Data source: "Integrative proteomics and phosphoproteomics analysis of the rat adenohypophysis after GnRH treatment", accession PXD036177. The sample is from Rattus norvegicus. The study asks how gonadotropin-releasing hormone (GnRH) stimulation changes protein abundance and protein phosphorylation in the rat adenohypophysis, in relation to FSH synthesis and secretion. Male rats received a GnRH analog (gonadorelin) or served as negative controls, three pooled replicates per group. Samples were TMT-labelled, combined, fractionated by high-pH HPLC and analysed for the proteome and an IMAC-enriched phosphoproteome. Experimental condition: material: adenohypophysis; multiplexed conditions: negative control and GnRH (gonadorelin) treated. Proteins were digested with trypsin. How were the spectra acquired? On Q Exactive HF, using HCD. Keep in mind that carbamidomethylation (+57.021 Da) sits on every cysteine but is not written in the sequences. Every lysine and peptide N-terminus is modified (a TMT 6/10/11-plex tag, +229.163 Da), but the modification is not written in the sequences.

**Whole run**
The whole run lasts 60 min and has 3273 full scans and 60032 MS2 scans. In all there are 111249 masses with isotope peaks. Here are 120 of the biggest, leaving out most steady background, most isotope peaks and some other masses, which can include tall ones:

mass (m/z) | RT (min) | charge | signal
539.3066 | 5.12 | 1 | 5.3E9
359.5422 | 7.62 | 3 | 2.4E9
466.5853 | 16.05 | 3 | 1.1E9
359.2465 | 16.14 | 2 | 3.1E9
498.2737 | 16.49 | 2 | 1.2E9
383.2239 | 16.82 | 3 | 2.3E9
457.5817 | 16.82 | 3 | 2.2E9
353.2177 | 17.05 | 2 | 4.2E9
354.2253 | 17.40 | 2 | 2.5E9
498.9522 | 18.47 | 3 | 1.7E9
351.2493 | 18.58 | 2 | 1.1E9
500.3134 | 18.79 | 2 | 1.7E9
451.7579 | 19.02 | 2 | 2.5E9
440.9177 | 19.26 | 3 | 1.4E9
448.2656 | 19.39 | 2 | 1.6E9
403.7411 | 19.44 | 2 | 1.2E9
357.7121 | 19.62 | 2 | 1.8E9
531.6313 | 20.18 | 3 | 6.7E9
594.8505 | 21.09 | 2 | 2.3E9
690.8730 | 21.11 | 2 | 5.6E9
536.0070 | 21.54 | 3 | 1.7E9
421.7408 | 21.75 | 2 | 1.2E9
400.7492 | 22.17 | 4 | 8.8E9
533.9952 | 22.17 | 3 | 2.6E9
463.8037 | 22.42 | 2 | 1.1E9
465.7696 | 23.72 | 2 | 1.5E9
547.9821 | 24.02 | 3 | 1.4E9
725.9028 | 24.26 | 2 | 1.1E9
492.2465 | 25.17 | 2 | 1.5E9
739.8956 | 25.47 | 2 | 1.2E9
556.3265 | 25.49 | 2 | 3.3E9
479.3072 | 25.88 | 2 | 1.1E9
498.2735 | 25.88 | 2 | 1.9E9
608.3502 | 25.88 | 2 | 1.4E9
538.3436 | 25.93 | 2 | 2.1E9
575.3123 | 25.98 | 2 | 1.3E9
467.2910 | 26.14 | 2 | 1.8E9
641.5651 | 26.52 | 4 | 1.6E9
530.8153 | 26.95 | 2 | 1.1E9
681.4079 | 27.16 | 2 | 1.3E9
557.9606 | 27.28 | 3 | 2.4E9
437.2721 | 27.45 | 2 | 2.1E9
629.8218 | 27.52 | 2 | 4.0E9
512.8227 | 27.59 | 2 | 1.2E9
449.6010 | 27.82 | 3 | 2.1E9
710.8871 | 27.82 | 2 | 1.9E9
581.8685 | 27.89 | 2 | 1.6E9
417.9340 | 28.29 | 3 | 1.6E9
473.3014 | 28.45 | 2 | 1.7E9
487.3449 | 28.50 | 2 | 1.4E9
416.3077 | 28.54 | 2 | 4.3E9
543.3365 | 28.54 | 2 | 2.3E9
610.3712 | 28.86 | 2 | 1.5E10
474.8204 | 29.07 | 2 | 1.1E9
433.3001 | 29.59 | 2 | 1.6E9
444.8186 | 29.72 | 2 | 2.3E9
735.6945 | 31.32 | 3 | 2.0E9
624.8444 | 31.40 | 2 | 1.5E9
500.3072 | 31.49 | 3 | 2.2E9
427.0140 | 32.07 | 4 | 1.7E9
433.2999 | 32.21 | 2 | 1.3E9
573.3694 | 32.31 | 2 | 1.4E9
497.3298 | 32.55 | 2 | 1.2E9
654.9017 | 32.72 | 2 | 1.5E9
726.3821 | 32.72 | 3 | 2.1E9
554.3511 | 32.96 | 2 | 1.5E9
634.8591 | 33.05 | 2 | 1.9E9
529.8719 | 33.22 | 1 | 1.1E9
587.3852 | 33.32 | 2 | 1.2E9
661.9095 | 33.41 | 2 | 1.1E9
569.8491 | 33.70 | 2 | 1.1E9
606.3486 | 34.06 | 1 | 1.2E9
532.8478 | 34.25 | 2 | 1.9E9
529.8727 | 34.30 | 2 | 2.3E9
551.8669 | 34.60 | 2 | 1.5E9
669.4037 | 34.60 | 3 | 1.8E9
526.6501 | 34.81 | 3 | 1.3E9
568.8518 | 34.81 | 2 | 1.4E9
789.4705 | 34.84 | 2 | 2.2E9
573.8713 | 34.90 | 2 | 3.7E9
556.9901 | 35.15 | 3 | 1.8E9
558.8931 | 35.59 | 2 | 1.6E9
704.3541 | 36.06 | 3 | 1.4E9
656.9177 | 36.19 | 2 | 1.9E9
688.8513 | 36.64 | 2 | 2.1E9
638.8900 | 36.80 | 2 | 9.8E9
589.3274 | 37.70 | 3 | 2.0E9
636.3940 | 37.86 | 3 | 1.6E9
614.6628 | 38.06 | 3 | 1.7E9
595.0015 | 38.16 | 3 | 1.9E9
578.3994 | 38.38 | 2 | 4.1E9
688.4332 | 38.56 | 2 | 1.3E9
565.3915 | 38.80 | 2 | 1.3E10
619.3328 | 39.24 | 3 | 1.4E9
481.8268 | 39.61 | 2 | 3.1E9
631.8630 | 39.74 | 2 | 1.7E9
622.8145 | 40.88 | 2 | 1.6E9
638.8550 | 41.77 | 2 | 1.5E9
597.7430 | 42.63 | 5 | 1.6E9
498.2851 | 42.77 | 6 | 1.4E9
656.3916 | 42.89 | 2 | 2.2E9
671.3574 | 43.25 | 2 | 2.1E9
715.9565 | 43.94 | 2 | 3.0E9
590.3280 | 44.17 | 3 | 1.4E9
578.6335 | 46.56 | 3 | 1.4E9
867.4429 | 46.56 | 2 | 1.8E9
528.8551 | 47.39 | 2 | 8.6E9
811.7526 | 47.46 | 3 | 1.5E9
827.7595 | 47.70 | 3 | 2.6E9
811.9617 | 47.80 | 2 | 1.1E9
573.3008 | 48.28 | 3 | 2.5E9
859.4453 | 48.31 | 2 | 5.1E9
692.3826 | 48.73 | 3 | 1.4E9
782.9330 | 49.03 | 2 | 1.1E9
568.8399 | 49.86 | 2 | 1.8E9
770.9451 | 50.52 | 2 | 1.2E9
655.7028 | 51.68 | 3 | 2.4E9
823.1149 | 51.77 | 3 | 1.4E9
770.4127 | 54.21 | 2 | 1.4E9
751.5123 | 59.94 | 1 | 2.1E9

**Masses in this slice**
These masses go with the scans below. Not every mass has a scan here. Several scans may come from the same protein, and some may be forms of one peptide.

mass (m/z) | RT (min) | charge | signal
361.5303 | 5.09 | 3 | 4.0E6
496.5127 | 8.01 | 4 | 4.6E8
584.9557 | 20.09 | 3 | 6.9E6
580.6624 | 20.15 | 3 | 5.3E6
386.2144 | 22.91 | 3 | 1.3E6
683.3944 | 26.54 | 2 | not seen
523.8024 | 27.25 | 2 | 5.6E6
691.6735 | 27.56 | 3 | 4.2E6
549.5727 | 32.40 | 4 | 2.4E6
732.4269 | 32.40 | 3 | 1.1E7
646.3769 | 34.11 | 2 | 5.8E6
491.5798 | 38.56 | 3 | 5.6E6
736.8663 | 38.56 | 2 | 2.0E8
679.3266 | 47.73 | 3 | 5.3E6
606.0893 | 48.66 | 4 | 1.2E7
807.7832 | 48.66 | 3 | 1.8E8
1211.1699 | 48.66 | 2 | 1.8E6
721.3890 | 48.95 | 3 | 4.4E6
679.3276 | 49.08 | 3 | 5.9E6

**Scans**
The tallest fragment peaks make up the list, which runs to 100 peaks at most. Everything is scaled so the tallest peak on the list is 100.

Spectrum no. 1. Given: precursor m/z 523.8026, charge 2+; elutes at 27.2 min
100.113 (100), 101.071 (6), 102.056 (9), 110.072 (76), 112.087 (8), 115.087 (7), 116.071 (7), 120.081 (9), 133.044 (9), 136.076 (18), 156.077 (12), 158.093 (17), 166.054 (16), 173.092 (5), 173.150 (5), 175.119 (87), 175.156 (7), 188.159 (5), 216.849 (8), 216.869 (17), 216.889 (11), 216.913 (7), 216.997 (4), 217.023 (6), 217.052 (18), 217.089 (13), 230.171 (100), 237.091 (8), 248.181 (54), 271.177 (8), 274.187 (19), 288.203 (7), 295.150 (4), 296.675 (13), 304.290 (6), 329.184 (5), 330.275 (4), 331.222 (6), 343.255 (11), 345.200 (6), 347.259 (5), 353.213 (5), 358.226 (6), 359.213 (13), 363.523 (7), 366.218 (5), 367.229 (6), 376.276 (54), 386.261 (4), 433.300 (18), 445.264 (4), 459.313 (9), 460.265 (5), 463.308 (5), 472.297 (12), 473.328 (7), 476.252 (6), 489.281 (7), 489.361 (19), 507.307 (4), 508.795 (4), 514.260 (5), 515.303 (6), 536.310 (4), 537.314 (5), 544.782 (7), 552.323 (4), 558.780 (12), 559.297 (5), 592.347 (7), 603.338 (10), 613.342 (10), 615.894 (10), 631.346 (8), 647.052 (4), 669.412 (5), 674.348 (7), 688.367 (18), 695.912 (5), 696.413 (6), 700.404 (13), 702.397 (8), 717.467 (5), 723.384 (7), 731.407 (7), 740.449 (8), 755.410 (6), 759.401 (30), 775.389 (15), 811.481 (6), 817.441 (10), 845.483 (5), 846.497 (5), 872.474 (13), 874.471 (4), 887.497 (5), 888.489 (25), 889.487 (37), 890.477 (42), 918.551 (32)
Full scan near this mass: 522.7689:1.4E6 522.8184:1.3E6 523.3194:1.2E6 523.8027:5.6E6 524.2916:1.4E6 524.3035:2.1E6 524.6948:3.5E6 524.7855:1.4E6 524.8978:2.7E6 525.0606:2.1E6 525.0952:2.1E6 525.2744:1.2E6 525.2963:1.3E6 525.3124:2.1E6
Peptide matches:
  GASWGAIR | 0.95
Matched peaks: 175.12 -> y(1) | 288.20 -> y(2) | 358.23 -> b(2) | 445.26 -> b(3) | 631.35 -> b(4) | 688.37 -> b(5) | 759.40 -> b(6) | 872.47 -> b(7) | 158.09 -> y(1)-NH3 | 271.18 -> y(2)-NH3 | 613.34 -> b(4)-H2O | 731.41 -> a(6) | 112.09 -> immonium R-NH3 | 230.17 -> intact tag

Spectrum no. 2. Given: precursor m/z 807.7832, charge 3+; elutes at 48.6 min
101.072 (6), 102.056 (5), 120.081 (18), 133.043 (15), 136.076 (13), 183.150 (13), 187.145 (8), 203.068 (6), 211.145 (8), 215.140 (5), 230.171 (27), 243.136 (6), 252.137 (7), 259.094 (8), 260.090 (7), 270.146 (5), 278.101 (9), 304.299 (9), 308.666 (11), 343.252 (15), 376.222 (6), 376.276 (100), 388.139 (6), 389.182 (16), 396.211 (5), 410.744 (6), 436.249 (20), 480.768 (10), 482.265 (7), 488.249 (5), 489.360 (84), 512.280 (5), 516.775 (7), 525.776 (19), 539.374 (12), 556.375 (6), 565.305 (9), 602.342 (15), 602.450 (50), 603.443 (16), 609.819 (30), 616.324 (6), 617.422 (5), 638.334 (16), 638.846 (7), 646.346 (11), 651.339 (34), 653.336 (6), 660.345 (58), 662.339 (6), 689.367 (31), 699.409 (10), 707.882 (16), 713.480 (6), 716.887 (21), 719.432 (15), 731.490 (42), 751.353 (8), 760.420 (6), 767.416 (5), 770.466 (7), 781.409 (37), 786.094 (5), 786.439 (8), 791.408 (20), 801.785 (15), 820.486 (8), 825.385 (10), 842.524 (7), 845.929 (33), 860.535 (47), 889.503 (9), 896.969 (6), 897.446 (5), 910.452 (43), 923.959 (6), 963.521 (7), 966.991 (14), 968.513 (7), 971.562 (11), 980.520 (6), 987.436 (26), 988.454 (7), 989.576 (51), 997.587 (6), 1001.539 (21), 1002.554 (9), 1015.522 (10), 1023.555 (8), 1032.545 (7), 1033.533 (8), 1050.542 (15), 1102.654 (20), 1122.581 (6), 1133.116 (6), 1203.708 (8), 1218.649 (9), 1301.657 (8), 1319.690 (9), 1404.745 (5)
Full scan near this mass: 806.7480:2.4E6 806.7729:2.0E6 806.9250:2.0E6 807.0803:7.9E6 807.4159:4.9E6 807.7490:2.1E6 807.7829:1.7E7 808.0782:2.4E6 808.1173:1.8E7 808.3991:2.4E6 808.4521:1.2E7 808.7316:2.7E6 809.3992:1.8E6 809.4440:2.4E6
Peptide matches:
  DRDVTFSPATIEEELIK | 0.99
Matched peaks: 376.28 -> y(1) | 489.36 -> y(2) | 602.45 -> y(3) | 731.49 -> y(4) | 860.54 -> y(5) | 989.58 -> y(6) | 1102.65 -> y(7) | 1203.71 -> y(8) | 616.32 -> b(3) | 308.67 -> b(3)^2 | 963.52 -> b(6) | 482.27 -> b(6)^2 | 1050.54 -> b(7) | 525.78 -> b(7)^2 | 1218.65 -> b(9) | 609.82 -> b(9)^2 | 1319.69 -> b(10) | 660.35 -> b(10)^2 | 716.89 -> b(11)^2 | 781.41 -> b(12)^2 | 845.93 -> b(13)^2 | 910.45 -> b(14)^2 | 966.99 -> b(15)^2 | 713.48 -> y(4)-H2O | 842.52 -> y(5)-H2O | 971.56 -> y(6)-H2O | 1032.55 -> b(7)-H2O | 1033.53 -> b(7)-NH3 | 516.78 -> b(7)-H2O^2 | 565.31 -> b(8)-H2O^2 | 1301.66 -> b(10)-H2O | 651.34 -> b(10)-H2O^2 | 707.88 -> b(11)-H2O^2 | 801.79 -> precursor-H2O^3 | 187.15 -> internal TI-CO | 215.14 -> internal TI | 243.14 -> internal IE | 252.14 -> internal PAT-H2O | 259.09 -> internal EE | 270.15 -> internal PAT | 388.14 -> internal EEE | 102.06 -> immonium E | 120.08 -> immonium F | 230.17 -> intact tag

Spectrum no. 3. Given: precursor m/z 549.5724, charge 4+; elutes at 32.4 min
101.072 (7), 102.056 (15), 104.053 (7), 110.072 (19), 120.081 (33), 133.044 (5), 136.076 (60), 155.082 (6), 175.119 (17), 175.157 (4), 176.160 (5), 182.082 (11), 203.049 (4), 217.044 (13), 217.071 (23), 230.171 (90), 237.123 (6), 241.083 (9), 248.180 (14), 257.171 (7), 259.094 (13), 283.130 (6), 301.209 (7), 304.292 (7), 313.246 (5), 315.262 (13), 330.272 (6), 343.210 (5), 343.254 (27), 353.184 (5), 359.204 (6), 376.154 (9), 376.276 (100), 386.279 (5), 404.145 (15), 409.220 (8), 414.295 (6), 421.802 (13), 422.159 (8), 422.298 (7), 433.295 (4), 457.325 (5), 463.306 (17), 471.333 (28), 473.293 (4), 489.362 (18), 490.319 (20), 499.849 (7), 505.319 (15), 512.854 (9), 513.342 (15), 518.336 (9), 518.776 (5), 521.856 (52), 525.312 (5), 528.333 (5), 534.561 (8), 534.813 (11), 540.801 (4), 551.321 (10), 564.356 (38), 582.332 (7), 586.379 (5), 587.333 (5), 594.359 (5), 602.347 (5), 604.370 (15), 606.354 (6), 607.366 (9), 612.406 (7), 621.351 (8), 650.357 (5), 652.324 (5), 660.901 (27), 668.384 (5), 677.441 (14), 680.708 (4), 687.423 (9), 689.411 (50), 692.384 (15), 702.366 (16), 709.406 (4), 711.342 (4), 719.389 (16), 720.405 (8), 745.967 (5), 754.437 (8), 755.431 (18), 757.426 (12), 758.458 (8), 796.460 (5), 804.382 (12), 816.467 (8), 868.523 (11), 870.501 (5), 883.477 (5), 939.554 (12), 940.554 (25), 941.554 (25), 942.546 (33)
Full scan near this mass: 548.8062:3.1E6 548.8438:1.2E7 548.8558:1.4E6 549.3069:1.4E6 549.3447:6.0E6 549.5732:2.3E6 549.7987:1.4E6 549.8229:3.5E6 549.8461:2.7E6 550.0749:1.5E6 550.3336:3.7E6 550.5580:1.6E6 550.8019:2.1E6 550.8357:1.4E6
Peptide matches:
  KLAAVTYN[+0.9840]GVDNNK | 0.95
Matched peaks: 376.28 -> y(1) | 490.32 -> y(2) | 719.39 -> y(4) | 386.28 -> b(3)^2 | 421.80 -> b(4)^2 | 471.33 -> b(5)^2 | 521.86 -> b(6)^2 | 660.90 -> b(8)^2 | 689.41 -> b(9)^2 | 796.46 -> b(11)^2 | 473.29 -> y(2)-NH3 | 587.33 -> y(3)-NH3 | 702.37 -> y(4)-NH3 | 512.85 -> b(6)-H2O^2 | 513.34 -> b(6)-NH3^2 | 136.08 -> immonium Y | 230.17 -> intact tag

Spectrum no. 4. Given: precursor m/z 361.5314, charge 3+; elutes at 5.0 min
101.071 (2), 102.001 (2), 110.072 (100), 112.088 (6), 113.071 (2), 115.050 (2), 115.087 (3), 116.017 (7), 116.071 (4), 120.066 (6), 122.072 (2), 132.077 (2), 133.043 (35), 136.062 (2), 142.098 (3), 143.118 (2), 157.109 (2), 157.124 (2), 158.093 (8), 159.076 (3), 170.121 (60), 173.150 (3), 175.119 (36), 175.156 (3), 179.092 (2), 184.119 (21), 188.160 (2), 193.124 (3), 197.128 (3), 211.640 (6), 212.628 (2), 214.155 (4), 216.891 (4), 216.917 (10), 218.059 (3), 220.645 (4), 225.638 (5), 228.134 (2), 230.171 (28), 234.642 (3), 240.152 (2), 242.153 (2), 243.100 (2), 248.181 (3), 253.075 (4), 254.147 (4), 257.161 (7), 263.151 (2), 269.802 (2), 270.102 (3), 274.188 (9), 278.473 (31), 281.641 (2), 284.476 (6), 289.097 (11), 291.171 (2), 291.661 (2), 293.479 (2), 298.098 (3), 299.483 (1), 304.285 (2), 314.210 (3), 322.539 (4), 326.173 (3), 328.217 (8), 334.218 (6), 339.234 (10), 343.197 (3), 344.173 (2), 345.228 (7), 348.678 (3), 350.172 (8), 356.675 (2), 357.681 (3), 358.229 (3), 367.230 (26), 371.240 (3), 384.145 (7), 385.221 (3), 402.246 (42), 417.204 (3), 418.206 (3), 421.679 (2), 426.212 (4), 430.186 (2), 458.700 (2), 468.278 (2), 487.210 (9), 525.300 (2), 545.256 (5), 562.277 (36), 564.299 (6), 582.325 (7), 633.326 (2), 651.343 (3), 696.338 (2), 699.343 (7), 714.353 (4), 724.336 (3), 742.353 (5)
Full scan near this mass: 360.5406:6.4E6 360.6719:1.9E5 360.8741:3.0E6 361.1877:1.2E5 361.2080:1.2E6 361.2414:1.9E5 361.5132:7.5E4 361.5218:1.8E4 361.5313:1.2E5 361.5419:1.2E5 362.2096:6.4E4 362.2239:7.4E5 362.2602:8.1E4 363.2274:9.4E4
Peptide matches:
  HTM[+15.9949]HVGR | 0.30
Matched peaks: 175.12 -> y(1) | 367.23 -> b(1) | 184.12 -> b(1)^2 | 468.28 -> b(2) | 234.64 -> b(2)^2 | 157.11 -> y(1)-H2O | 158.09 -> y(1)-NH3 | 225.64 -> b(2)-H2O^2 | 339.23 -> a(1) | 110.07 -> immonium H | 112.09 -> immonium R-NH3 | 230.17 -> intact tag
Looks chimeric with: HTGGCHCGAVR, charge 4, m/z 360.93; its peaks: 274.19 -> y(2) | 345.23 -> y(3) | 402.25 -> y(4) | 525.30 -> b(3) | 562.28 -> y(5) | 582.33 -> b(4) | 742.35 -> b(5)

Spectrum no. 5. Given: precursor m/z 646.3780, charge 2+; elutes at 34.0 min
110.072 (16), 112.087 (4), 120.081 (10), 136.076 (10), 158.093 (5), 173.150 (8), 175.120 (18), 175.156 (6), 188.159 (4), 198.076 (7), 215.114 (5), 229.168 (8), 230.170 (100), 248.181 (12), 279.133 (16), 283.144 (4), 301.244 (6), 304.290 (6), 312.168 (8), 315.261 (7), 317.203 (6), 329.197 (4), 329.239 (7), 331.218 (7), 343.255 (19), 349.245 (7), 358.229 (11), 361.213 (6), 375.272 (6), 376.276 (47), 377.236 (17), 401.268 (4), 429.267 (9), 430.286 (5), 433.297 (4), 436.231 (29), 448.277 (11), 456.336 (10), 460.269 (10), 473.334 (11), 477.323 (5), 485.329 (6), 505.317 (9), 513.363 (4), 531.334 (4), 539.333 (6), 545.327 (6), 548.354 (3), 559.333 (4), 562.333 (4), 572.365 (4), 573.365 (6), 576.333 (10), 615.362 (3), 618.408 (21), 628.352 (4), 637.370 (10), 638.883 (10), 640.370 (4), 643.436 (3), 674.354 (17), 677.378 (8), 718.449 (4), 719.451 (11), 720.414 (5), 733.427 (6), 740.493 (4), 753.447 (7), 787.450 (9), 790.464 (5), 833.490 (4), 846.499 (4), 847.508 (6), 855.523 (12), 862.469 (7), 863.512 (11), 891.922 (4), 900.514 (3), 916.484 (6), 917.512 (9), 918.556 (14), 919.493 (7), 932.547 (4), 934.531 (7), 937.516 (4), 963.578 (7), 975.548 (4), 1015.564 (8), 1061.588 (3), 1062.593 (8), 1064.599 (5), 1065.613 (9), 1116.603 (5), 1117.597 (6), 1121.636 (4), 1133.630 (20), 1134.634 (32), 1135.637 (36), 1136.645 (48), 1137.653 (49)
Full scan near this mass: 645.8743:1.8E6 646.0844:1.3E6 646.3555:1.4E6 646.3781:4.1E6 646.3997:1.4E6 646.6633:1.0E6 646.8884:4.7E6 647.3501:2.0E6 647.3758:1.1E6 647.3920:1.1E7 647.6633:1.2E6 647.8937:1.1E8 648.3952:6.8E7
Peptide matches:
  SLEDLEK | 0.85
  SIEDIEK | 0.05
Matched peaks, assuming the first: 376.28 -> y(1) | 505.32 -> y(2) | 618.41 -> y(3) | 733.43 -> y(4) | 862.47 -> y(5) | 975.55 -> y(6) | 317.20 -> b(1) | 430.29 -> b(2) | 559.33 -> b(3) | 674.35 -> b(4) | 787.45 -> b(5) | 916.48 -> b(6) | 531.33 -> a(3) | 637.37 -> precursor-H2O^2 | 230.17 -> intact tag

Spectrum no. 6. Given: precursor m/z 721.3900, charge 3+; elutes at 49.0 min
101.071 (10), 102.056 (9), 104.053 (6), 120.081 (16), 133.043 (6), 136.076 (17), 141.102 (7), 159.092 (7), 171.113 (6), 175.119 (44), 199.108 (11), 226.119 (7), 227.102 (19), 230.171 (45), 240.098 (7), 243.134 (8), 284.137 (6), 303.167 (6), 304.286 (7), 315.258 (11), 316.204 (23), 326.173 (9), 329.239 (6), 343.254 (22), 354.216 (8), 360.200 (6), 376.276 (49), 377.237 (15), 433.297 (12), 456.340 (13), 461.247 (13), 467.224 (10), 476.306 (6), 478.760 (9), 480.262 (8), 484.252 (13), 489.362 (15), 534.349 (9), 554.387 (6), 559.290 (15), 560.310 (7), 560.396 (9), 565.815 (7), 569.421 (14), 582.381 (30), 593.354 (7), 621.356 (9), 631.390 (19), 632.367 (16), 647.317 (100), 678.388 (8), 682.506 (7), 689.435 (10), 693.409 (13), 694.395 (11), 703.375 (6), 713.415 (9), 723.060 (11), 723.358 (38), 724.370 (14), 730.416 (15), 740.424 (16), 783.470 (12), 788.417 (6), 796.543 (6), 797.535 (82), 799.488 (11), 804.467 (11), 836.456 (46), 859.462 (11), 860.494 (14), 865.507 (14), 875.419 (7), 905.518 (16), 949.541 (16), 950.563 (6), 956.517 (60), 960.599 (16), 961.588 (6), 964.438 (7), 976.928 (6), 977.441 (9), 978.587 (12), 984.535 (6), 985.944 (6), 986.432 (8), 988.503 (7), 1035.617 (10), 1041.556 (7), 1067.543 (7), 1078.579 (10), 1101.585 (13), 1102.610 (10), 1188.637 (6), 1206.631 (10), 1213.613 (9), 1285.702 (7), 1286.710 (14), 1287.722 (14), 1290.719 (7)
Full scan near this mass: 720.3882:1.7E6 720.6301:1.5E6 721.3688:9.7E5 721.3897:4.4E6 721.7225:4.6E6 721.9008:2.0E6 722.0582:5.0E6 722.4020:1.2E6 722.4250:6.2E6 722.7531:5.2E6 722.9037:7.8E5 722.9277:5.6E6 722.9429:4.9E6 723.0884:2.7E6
Peptide matches:
  FVSCLLEQPEVAVTGAGR | 0.99
Matched peaks: 175.12 -> y(1) | 360.20 -> y(4) | 461.25 -> y(5) | 560.31 -> y(6) | 730.42 -> y(8) | 859.46 -> y(9) | 956.52 -> y(10) | 478.76 -> y(10)^2 | 1213.61 -> y(12) | 377.24 -> b(1) | 476.31 -> b(2) | 723.36 -> b(4) | 836.46 -> b(5) | 949.54 -> b(6) | 1078.58 -> b(7) | 1206.63 -> b(8) | 1067.54 -> y(11)-NH3 | 1188.64 -> b(8)-H2O | 1285.70 -> b(9)-H2O | 326.17 -> internal PEV | 101.07 -> immonium Q | 102.06 -> immonium E | 120.08 -> immonium F | 133.04 -> immonium C(cam) | 230.17 -> intact tag

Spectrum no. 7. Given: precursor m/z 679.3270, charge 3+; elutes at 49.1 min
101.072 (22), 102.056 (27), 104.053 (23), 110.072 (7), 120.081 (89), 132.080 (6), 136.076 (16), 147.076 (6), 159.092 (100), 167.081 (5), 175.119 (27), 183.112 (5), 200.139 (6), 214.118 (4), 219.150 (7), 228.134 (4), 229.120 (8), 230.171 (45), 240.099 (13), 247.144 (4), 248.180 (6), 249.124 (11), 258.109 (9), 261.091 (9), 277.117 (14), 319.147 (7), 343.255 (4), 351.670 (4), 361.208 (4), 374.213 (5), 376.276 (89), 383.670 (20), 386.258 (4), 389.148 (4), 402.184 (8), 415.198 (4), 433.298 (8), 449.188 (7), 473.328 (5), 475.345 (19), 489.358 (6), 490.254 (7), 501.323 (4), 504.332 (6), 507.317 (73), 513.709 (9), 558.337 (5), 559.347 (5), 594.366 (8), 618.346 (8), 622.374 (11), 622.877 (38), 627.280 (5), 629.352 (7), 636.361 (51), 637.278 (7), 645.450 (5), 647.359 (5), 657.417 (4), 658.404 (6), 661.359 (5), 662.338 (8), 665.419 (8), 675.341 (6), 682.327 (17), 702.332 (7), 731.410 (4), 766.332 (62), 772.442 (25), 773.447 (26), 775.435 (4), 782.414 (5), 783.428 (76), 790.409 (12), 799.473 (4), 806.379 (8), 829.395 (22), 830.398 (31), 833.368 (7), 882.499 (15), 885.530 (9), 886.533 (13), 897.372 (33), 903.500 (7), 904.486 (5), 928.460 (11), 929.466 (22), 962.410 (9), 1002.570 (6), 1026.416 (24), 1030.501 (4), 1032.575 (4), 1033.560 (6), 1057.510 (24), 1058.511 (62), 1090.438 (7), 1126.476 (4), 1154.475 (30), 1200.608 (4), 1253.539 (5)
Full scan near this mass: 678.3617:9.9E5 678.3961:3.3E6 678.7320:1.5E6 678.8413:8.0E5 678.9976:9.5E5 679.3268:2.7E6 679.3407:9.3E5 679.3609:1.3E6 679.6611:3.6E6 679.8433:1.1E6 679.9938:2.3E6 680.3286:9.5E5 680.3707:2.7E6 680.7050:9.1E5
Peptide matches:
  MEM[+15.9949]EMEQVFEMK | 0.98
Matched peaks: 376.28 -> y(1) | 507.32 -> y(2) | 636.36 -> y(3) | 783.43 -> y(4) | 882.50 -> y(5) | 361.21 -> b(1) | 490.25 -> b(2) | 766.33 -> b(4) | 897.37 -> b(5) | 1026.42 -> b(6) | 1154.48 -> b(7) | 1253.54 -> b(8) | 618.35 -> y(3)-H2O | 702.33 -> b(4)-CH4SO | 1126.48 -> a(7) | 389.15 -> internal MEQ | 101.07 -> immonium Q | 102.06 -> immonium E | 104.05 -> immonium M | 120.08 -> immonium F | 230.17 -> intact tag

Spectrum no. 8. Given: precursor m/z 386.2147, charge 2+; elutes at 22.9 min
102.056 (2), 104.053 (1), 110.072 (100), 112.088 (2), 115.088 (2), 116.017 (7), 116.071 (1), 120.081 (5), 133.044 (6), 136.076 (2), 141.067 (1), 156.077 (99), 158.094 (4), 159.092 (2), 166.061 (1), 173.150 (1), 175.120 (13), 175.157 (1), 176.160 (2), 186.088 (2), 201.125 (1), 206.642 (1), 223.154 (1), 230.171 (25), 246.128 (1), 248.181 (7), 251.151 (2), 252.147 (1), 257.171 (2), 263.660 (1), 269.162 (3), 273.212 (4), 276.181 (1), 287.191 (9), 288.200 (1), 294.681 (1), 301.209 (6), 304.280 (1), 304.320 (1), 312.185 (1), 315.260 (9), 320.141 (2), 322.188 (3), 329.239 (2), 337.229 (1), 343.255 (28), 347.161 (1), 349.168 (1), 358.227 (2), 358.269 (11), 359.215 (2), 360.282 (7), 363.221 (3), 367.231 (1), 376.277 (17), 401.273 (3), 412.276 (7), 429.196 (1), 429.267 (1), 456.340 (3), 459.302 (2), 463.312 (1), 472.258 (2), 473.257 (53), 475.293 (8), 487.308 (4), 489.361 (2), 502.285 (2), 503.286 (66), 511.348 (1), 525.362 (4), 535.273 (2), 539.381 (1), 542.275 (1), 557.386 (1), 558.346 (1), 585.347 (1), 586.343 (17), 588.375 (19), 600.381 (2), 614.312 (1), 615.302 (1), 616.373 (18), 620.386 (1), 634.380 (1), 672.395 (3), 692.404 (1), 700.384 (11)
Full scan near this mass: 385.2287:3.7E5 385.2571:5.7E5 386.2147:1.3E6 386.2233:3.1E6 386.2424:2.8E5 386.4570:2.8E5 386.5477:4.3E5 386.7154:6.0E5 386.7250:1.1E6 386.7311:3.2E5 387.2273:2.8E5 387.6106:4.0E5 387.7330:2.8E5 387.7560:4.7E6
Peptide matches: none found

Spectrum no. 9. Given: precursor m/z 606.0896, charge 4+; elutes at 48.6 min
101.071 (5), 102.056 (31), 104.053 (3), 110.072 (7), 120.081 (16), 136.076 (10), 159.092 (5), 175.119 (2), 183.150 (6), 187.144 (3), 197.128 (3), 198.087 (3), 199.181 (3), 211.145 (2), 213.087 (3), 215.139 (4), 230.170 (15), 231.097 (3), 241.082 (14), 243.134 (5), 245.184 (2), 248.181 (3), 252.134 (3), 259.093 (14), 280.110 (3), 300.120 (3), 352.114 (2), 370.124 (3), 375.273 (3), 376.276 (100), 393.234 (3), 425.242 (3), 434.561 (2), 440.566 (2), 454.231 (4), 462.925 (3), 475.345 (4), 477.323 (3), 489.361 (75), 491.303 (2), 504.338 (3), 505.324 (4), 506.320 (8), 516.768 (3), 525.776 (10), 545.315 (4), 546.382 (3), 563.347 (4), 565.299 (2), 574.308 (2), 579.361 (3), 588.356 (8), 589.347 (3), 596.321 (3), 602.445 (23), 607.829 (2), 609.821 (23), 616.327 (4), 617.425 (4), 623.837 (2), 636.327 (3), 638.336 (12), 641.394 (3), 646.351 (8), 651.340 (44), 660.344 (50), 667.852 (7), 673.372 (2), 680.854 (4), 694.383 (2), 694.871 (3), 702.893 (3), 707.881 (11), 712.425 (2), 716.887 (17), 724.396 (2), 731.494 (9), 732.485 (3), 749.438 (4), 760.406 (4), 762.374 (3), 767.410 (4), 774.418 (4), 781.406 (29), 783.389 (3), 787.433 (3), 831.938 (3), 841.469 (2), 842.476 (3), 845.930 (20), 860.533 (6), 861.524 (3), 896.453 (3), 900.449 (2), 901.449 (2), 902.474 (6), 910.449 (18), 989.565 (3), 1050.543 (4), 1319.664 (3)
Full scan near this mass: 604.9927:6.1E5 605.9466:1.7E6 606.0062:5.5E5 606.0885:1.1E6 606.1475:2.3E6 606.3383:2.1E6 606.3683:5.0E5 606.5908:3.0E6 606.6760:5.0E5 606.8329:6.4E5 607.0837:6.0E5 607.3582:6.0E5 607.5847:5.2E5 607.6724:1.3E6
The same neutral mass as scan 2, at another charge and at about the same time. Shared peaks include that scan's b(13)^2, b(14)^2, y(1), y(2), y(3), y(4), y(5) and y(6).
Peptide matches:
  DRDVTFSPATIEEELIK | 0.99
Matched peaks: 376.28 -> y(1) | 489.36 -> y(2) | 245.18 -> y(2)^2 | 602.45 -> y(3) | 731.49 -> y(4) | 860.53 -> y(5) | 989.57 -> y(6) | 616.33 -> b(3) | 1050.54 -> b(7) | 525.78 -> b(7)^2 | 609.82 -> b(9)^2 | 660.34 -> b(10)^2 | 716.89 -> b(11)^2 | 781.41 -> b(12)^2 | 845.93 -> b(13)^2 | 910.45 -> b(14)^2 | 516.77 -> b(7)-H2O^2 | 565.30 -> b(8)-H2O^2 | 651.34 -> b(10)-H2O^2 | 707.88 -> b(11)-H2O^2 | 901.45 -> b(14)-H2O^2 | 187.14 -> internal TI-CO | 197.13 -> internal TI-H2O | 215.14 -> internal TI | 231.10 -> internal EE-CO | 241.08 -> internal EE-H2O | 243.13 -> internal IE | 259.09 -> internal EE | 102.06 -> immonium E | 120.08 -> immonium F | 230.17 -> intact tag

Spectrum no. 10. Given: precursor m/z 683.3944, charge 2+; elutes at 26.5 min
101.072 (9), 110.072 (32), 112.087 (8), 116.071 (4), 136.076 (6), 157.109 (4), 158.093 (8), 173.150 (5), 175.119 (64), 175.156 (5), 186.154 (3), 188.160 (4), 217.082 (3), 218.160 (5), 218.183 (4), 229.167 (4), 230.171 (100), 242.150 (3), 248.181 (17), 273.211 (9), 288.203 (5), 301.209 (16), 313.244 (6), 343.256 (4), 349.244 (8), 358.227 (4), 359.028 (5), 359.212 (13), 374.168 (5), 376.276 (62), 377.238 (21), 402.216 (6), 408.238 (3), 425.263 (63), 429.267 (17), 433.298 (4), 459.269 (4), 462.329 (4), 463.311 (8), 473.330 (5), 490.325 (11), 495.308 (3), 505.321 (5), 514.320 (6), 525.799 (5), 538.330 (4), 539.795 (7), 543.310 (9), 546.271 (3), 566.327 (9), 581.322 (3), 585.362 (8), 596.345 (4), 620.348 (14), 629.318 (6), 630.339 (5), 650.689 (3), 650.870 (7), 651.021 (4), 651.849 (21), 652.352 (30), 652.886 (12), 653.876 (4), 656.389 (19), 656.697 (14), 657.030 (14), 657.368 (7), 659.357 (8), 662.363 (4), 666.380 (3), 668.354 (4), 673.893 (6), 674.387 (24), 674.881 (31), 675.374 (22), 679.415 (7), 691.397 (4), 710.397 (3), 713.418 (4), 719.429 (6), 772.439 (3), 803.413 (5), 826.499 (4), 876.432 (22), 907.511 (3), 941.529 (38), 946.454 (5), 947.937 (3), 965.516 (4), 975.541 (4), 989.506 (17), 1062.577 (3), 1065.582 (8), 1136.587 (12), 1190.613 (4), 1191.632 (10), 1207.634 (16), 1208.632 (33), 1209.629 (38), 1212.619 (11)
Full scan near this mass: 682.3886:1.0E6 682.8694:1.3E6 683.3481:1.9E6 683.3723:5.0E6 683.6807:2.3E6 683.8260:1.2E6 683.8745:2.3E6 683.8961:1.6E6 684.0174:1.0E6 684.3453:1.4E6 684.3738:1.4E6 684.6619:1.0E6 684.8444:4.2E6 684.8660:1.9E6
Peptide matches:
  AGGQLGLDHLR | 0.99
Matched peaks: 175.12 -> y(1) | 288.20 -> y(2) | 425.26 -> y(3) | 710.40 -> y(6) | 1065.58 -> y(10) | 301.21 -> b(1) | 358.23 -> b(2) | 543.31 -> b(4) | 656.39 -> b(5) | 713.42 -> b(6) | 826.50 -> b(7) | 941.53 -> b(8) | 539.80 -> b(9)^2 | 596.35 -> b(10)^2 | 157.11 -> y(1)-H2O | 158.09 -> y(1)-NH3 | 408.24 -> y(3)-NH3 | 273.21 -> a(1) | 674.39 -> precursor-H2O^2 | 674.88 -> precursor-NH3^2 | 101.07 -> immonium Q | 110.07 -> immonium H | 112.09 -> immonium R-NH3 | 230.17 -> intact tag

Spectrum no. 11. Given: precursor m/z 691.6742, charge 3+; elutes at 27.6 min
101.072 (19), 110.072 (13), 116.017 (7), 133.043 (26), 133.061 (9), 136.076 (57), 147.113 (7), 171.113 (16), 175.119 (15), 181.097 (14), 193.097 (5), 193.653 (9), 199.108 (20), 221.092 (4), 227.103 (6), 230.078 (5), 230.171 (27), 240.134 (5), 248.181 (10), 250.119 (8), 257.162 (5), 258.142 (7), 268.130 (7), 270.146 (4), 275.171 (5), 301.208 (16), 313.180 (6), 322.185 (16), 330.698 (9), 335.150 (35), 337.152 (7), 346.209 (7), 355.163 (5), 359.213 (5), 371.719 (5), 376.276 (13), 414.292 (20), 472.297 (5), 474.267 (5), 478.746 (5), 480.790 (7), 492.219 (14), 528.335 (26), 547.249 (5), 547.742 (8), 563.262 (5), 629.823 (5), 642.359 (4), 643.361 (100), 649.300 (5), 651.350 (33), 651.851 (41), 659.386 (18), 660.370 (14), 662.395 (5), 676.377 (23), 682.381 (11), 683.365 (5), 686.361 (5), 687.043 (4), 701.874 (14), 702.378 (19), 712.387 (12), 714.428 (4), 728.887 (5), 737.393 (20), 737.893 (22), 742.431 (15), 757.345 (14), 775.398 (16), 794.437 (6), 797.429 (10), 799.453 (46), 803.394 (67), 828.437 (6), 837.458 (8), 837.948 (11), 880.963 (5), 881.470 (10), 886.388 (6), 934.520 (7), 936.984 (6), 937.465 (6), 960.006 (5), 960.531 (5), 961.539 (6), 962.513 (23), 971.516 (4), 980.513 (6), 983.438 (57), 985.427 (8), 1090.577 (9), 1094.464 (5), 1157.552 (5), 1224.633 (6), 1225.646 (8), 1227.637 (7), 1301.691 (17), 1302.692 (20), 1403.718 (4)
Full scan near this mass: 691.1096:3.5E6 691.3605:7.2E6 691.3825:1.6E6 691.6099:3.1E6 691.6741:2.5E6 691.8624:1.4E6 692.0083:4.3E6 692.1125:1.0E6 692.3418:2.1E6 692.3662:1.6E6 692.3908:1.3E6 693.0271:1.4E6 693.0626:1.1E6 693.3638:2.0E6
Peptide matches:
  EIGNVGYQPEGHLDCR | 0.99
Matched peaks: 175.12 -> y(1) | 335.15 -> y(2) | 563.26 -> y(4) | 757.35 -> y(6) | 886.39 -> y(7) | 983.44 -> y(8) | 492.22 -> y(8)^2 | 359.21 -> b(1) | 472.30 -> b(2) | 643.36 -> b(4) | 742.43 -> b(5) | 799.45 -> b(6) | 962.51 -> b(7) | 1090.58 -> b(8) | 1094.46 -> y(9)-NH3 | 547.25 -> y(9)-H2O^2 | 547.74 -> y(9)-NH3^2 | 934.52 -> a(7) | 337.15 -> internal QPE-H2O | 355.16 -> internal QPE | 101.07 -> immonium Q | 110.07 -> immonium H | 133.04 -> immonium C(cam) | 136.08 -> immonium Y | 230.17 -> intact tag

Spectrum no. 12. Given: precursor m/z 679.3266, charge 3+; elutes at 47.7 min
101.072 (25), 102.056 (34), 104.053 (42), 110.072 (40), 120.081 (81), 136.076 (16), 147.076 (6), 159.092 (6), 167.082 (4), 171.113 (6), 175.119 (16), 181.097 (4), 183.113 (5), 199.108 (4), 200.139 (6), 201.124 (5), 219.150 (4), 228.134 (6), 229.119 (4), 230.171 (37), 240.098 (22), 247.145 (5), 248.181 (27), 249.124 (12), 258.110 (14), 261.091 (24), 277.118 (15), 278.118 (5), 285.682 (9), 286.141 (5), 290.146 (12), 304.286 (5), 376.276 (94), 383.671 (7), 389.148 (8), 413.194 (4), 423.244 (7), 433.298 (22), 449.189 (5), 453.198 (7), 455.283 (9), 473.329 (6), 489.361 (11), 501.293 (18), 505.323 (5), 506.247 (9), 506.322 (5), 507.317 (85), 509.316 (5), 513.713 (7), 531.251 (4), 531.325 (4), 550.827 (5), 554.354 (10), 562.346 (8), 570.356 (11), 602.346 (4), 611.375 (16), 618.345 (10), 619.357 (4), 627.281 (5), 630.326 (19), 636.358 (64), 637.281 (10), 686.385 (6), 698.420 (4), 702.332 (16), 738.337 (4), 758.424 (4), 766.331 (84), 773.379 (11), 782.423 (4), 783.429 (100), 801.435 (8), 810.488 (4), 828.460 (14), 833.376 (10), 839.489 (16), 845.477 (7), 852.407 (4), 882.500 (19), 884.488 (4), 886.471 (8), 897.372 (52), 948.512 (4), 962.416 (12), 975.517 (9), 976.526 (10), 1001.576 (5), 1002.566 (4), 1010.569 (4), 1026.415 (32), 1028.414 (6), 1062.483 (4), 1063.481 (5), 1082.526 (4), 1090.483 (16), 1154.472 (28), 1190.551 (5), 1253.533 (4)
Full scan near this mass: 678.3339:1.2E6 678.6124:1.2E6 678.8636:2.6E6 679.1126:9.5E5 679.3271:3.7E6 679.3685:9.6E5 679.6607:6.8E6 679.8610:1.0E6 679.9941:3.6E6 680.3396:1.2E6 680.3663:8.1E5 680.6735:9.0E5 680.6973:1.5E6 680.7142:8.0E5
Same precursor as scan 7. A modification may sit on another residue here, which would move the fragments between the two sites. The peaks in common include that scan's b(6), b(7), b(8), y(1), y(2), y(3), y(4) and y(5).
Peptide matches:
  M[+15.9949]EMEMEQVFEMK | 0.98
Matched peaks: 376.28 -> y(1) | 507.32 -> y(2) | 636.36 -> y(3) | 783.43 -> y(4) | 882.50 -> y(5) | 506.25 -> b(2) | 637.28 -> b(3) | 766.33 -> b(4) | 897.37 -> b(5) | 1026.42 -> b(6) | 1154.47 -> b(7) | 1253.53 -> b(8) | 618.35 -> y(3)-H2O | 702.33 -> b(4)-CH4SO | 833.38 -> b(5)-CH4SO | 962.42 -> b(6)-CH4SO | 738.34 -> a(4) | 200.14 -> internal QV-CO | 219.15 -> internal VF-CO | 228.13 -> internal QV | 240.10 -> internal EQ-H2O | 247.15 -> internal VF | 249.12 -> internal FE-CO | 258.11 -> internal EQ | 261.09 -> internal EM | 277.12 -> internal FE | 389.15 -> internal MEQ | 101.07 -> immonium Q | 102.06 -> immonium E | 104.05 -> immonium M | 120.08 -> immonium F | 230.17 -> intact tag

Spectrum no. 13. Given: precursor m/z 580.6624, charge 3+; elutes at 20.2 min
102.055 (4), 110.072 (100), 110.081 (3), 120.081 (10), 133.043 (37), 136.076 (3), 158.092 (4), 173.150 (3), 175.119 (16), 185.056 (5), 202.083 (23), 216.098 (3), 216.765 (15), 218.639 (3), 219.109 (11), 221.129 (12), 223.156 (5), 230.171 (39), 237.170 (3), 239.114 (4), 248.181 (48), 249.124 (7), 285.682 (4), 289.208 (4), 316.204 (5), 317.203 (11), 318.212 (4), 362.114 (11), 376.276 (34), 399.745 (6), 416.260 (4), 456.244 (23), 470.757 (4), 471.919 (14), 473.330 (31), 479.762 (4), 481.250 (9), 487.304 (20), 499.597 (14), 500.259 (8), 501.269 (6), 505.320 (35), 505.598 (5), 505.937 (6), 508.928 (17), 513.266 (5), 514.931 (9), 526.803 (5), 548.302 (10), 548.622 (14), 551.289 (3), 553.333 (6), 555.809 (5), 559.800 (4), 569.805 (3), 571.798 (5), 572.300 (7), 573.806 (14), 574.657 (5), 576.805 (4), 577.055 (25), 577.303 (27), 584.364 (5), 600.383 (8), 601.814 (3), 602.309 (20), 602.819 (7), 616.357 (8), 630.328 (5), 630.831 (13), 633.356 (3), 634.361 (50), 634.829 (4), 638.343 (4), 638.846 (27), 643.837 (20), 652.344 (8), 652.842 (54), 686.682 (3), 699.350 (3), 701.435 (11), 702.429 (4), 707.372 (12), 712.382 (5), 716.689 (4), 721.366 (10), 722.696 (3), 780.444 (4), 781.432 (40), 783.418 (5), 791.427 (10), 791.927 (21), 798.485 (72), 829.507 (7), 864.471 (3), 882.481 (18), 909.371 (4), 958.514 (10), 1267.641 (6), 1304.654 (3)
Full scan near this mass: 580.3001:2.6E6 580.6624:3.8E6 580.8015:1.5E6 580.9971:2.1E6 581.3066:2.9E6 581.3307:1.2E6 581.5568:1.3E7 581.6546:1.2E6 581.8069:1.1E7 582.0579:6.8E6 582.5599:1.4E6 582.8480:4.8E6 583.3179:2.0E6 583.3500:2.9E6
Peptide matches:
  SPRPEDNIEPK | 0.90
Matched peaks: 376.28 -> y(1) | 473.33 -> y(2) | 237.17 -> y(2)^2 | 829.51 -> y(5) | 712.38 -> y(10)^2 | 317.20 -> b(1) | 285.68 -> b(3)^2 | 456.24 -> b(6)^2 | 513.27 -> b(7)^2 | 569.81 -> b(8)^2 | 1267.64 -> b(9) | 584.36 -> y(3)-H2O | 576.81 -> y(8)-H2O^2 | 577.30 -> y(8)-NH3^2 | 553.33 -> b(3)-NH3 | 289.21 -> a(1) | 574.66 -> precursor-H2O^3 | 102.06 -> immonium E | 230.17 -> intact tag

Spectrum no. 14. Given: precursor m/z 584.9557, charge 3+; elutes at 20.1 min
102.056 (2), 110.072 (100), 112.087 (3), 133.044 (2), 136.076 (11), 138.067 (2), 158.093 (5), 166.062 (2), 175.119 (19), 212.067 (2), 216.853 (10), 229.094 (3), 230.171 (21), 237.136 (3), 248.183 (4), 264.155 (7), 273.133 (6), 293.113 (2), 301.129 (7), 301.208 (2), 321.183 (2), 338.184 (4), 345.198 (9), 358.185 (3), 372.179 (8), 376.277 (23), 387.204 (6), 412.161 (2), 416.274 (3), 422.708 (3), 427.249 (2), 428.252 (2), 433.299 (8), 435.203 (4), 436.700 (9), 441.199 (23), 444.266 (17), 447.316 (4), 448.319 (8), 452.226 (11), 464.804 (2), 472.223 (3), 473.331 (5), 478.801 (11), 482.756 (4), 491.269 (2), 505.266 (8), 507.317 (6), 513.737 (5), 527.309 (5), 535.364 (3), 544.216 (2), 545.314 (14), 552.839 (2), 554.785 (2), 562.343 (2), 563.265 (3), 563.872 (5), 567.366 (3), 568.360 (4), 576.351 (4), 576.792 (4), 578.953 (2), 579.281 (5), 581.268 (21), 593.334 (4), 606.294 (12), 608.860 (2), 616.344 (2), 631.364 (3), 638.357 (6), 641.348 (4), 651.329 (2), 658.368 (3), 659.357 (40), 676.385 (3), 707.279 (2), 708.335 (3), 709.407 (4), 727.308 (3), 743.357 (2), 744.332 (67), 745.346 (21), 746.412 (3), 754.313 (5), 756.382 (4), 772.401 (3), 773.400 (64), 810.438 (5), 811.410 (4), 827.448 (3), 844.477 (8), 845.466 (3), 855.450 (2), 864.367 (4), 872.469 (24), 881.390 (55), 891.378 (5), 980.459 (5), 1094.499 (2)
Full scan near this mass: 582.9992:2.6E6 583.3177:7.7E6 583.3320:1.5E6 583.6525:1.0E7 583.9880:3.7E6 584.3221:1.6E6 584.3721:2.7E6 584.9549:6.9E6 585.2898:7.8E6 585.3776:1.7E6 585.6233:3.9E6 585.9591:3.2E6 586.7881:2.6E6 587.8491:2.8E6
Peptide matches:
  DVTNNVHYENYR | 0.99
Matched peaks: 175.12 -> y(1) | 338.18 -> y(2) | 452.23 -> y(3) | 581.27 -> y(4) | 744.33 -> y(5) | 881.39 -> y(6) | 441.20 -> y(6)^2 | 980.46 -> y(7) | 1094.50 -> y(8) | 345.20 -> b(1) | 444.27 -> b(2) | 545.31 -> b(3) | 659.36 -> b(4) | 773.40 -> b(5) | 872.47 -> b(6) | 505.27 -> b(7)^2 | 158.09 -> y(1)-NH3 | 435.20 -> y(3)-NH3 | 727.31 -> y(5)-NH3 | 864.37 -> y(6)-NH3 | 641.35 -> b(4)-H2O | 855.45 -> b(6)-NH3 | 416.27 -> a(2) | 631.36 -> a(4) | 844.48 -> a(6) | 578.95 -> precursor-H2O^3 | 579.28 -> precursor-NH3^3 | 229.09 -> internal NN | 237.14 -> internal VH | 273.13 -> internal HY-CO | 293.11 -> internal YE | 301.13 -> internal HY | 544.22 -> internal HYEN | 102.06 -> immonium E | 110.07 -> immonium H | 112.09 -> immonium R-NH3 | 136.08 -> immonium Y | 230.17 -> intact tag

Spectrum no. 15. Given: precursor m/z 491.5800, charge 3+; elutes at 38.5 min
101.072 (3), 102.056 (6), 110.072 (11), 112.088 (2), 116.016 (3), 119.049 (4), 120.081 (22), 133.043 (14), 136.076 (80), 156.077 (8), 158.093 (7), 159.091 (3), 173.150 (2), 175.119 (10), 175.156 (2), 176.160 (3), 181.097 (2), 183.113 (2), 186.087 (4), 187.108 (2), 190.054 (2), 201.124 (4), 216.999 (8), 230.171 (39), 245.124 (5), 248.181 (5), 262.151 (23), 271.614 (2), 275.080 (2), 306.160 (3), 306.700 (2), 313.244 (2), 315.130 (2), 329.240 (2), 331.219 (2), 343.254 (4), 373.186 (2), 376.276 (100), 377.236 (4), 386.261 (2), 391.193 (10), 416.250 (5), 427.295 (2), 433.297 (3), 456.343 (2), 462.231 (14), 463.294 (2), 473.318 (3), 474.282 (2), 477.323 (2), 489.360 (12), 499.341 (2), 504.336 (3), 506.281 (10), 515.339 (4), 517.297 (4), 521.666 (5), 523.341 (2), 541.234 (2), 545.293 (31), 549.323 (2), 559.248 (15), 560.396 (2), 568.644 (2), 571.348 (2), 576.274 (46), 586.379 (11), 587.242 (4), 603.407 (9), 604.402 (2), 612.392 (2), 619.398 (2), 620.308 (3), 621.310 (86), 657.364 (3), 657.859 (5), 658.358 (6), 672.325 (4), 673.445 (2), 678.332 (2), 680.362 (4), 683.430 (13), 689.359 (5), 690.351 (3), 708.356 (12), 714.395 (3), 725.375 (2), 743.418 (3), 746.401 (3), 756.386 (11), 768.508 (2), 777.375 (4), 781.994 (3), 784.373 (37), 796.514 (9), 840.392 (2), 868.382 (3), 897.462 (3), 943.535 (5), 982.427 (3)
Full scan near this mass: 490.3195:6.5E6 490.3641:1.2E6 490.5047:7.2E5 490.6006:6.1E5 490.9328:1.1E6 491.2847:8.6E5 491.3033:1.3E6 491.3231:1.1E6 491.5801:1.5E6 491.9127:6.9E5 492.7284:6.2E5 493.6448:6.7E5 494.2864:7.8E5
Peptide matches:
  FEDYLNAESR | 0.99
Matched peaks: 175.12 -> y(1) | 262.15 -> y(2) | 391.19 -> y(3) | 462.23 -> y(4) | 576.27 -> y(5) | 689.36 -> y(6) | 377.24 -> b(1) | 506.28 -> b(2) | 621.31 -> b(3) | 784.37 -> b(4) | 897.46 -> b(5) | 158.09 -> y(1)-NH3 | 245.12 -> y(2)-NH3 | 373.19 -> y(3)-H2O | 559.25 -> y(5)-NH3 | 672.33 -> y(6)-NH3 | 186.09 -> internal NA | 315.13 -> internal NAE | 102.06 -> immonium E | 112.09 -> immonium R-NH3 | 120.08 -> immonium F | 136.08 -> immonium Y | 230.17 -> intact tag

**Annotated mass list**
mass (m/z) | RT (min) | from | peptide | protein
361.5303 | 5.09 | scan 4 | HTM[+15.9949]HVGR (only a guess) | Cdc42ep1, if the peptide is right
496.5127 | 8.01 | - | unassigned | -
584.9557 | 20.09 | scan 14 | DVTNNVHYENYR | Septin7
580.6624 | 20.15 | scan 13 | SPRPEDNIEPK | Shroom2
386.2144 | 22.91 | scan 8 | unassigned | -
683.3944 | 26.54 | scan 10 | AGGQLGLDHLR | Rab3gap1
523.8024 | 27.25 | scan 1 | GASWGAIR | Cdc42ep1
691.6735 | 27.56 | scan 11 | EIGNVGYQPEGHLDCR | Shroom2
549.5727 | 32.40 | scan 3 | KLAAVTYN[+0.9840]GVDNNK | Septin7
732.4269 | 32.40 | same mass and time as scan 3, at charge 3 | KLAAVTYN[+0.9840]GVDNNK | Septin7
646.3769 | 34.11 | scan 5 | SLEDLEK | Inpp5f
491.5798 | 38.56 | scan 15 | FEDYLNAESR | Septin7
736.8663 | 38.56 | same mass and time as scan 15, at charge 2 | FEDYLNAESR | Septin7
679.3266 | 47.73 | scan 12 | M[+15.9949]EMEMEQVFEMK | Septin7
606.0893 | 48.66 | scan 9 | DRDVTFSPATIEEELIK | Manf
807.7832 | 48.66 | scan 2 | DRDVTFSPATIEEELIK | Manf
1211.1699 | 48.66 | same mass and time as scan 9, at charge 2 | DRDVTFSPATIEEELIK | Manf
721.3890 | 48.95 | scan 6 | FVSCLLEQPEVAVTGAGR | Rab3gap1
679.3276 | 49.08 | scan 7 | MEM[+15.9949]EMEQVFEMK | Septin7

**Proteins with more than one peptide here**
- Scans 3, 7, 12, 14 and 15: 4 peptides of Septin-7 (Septin7, Q9WVC0). These scans cover residues 137-146, 298-309, 312-325 and 352-363 of its 436 residues.
- Scans 6 and 10: 2 peptides of Rab3 GTPase-activating protein catalytic subunit (Fragments) (Rab3gap1, P69735). These scans cover residues 346-356 and 664-681 of its 775 residues.
- Scans 11 and 13: 2 peptides of Protein Shroom2 (Shroom2, Q7TP36). These scans cover residues 152-162 and 253-268 of its 1423 residues.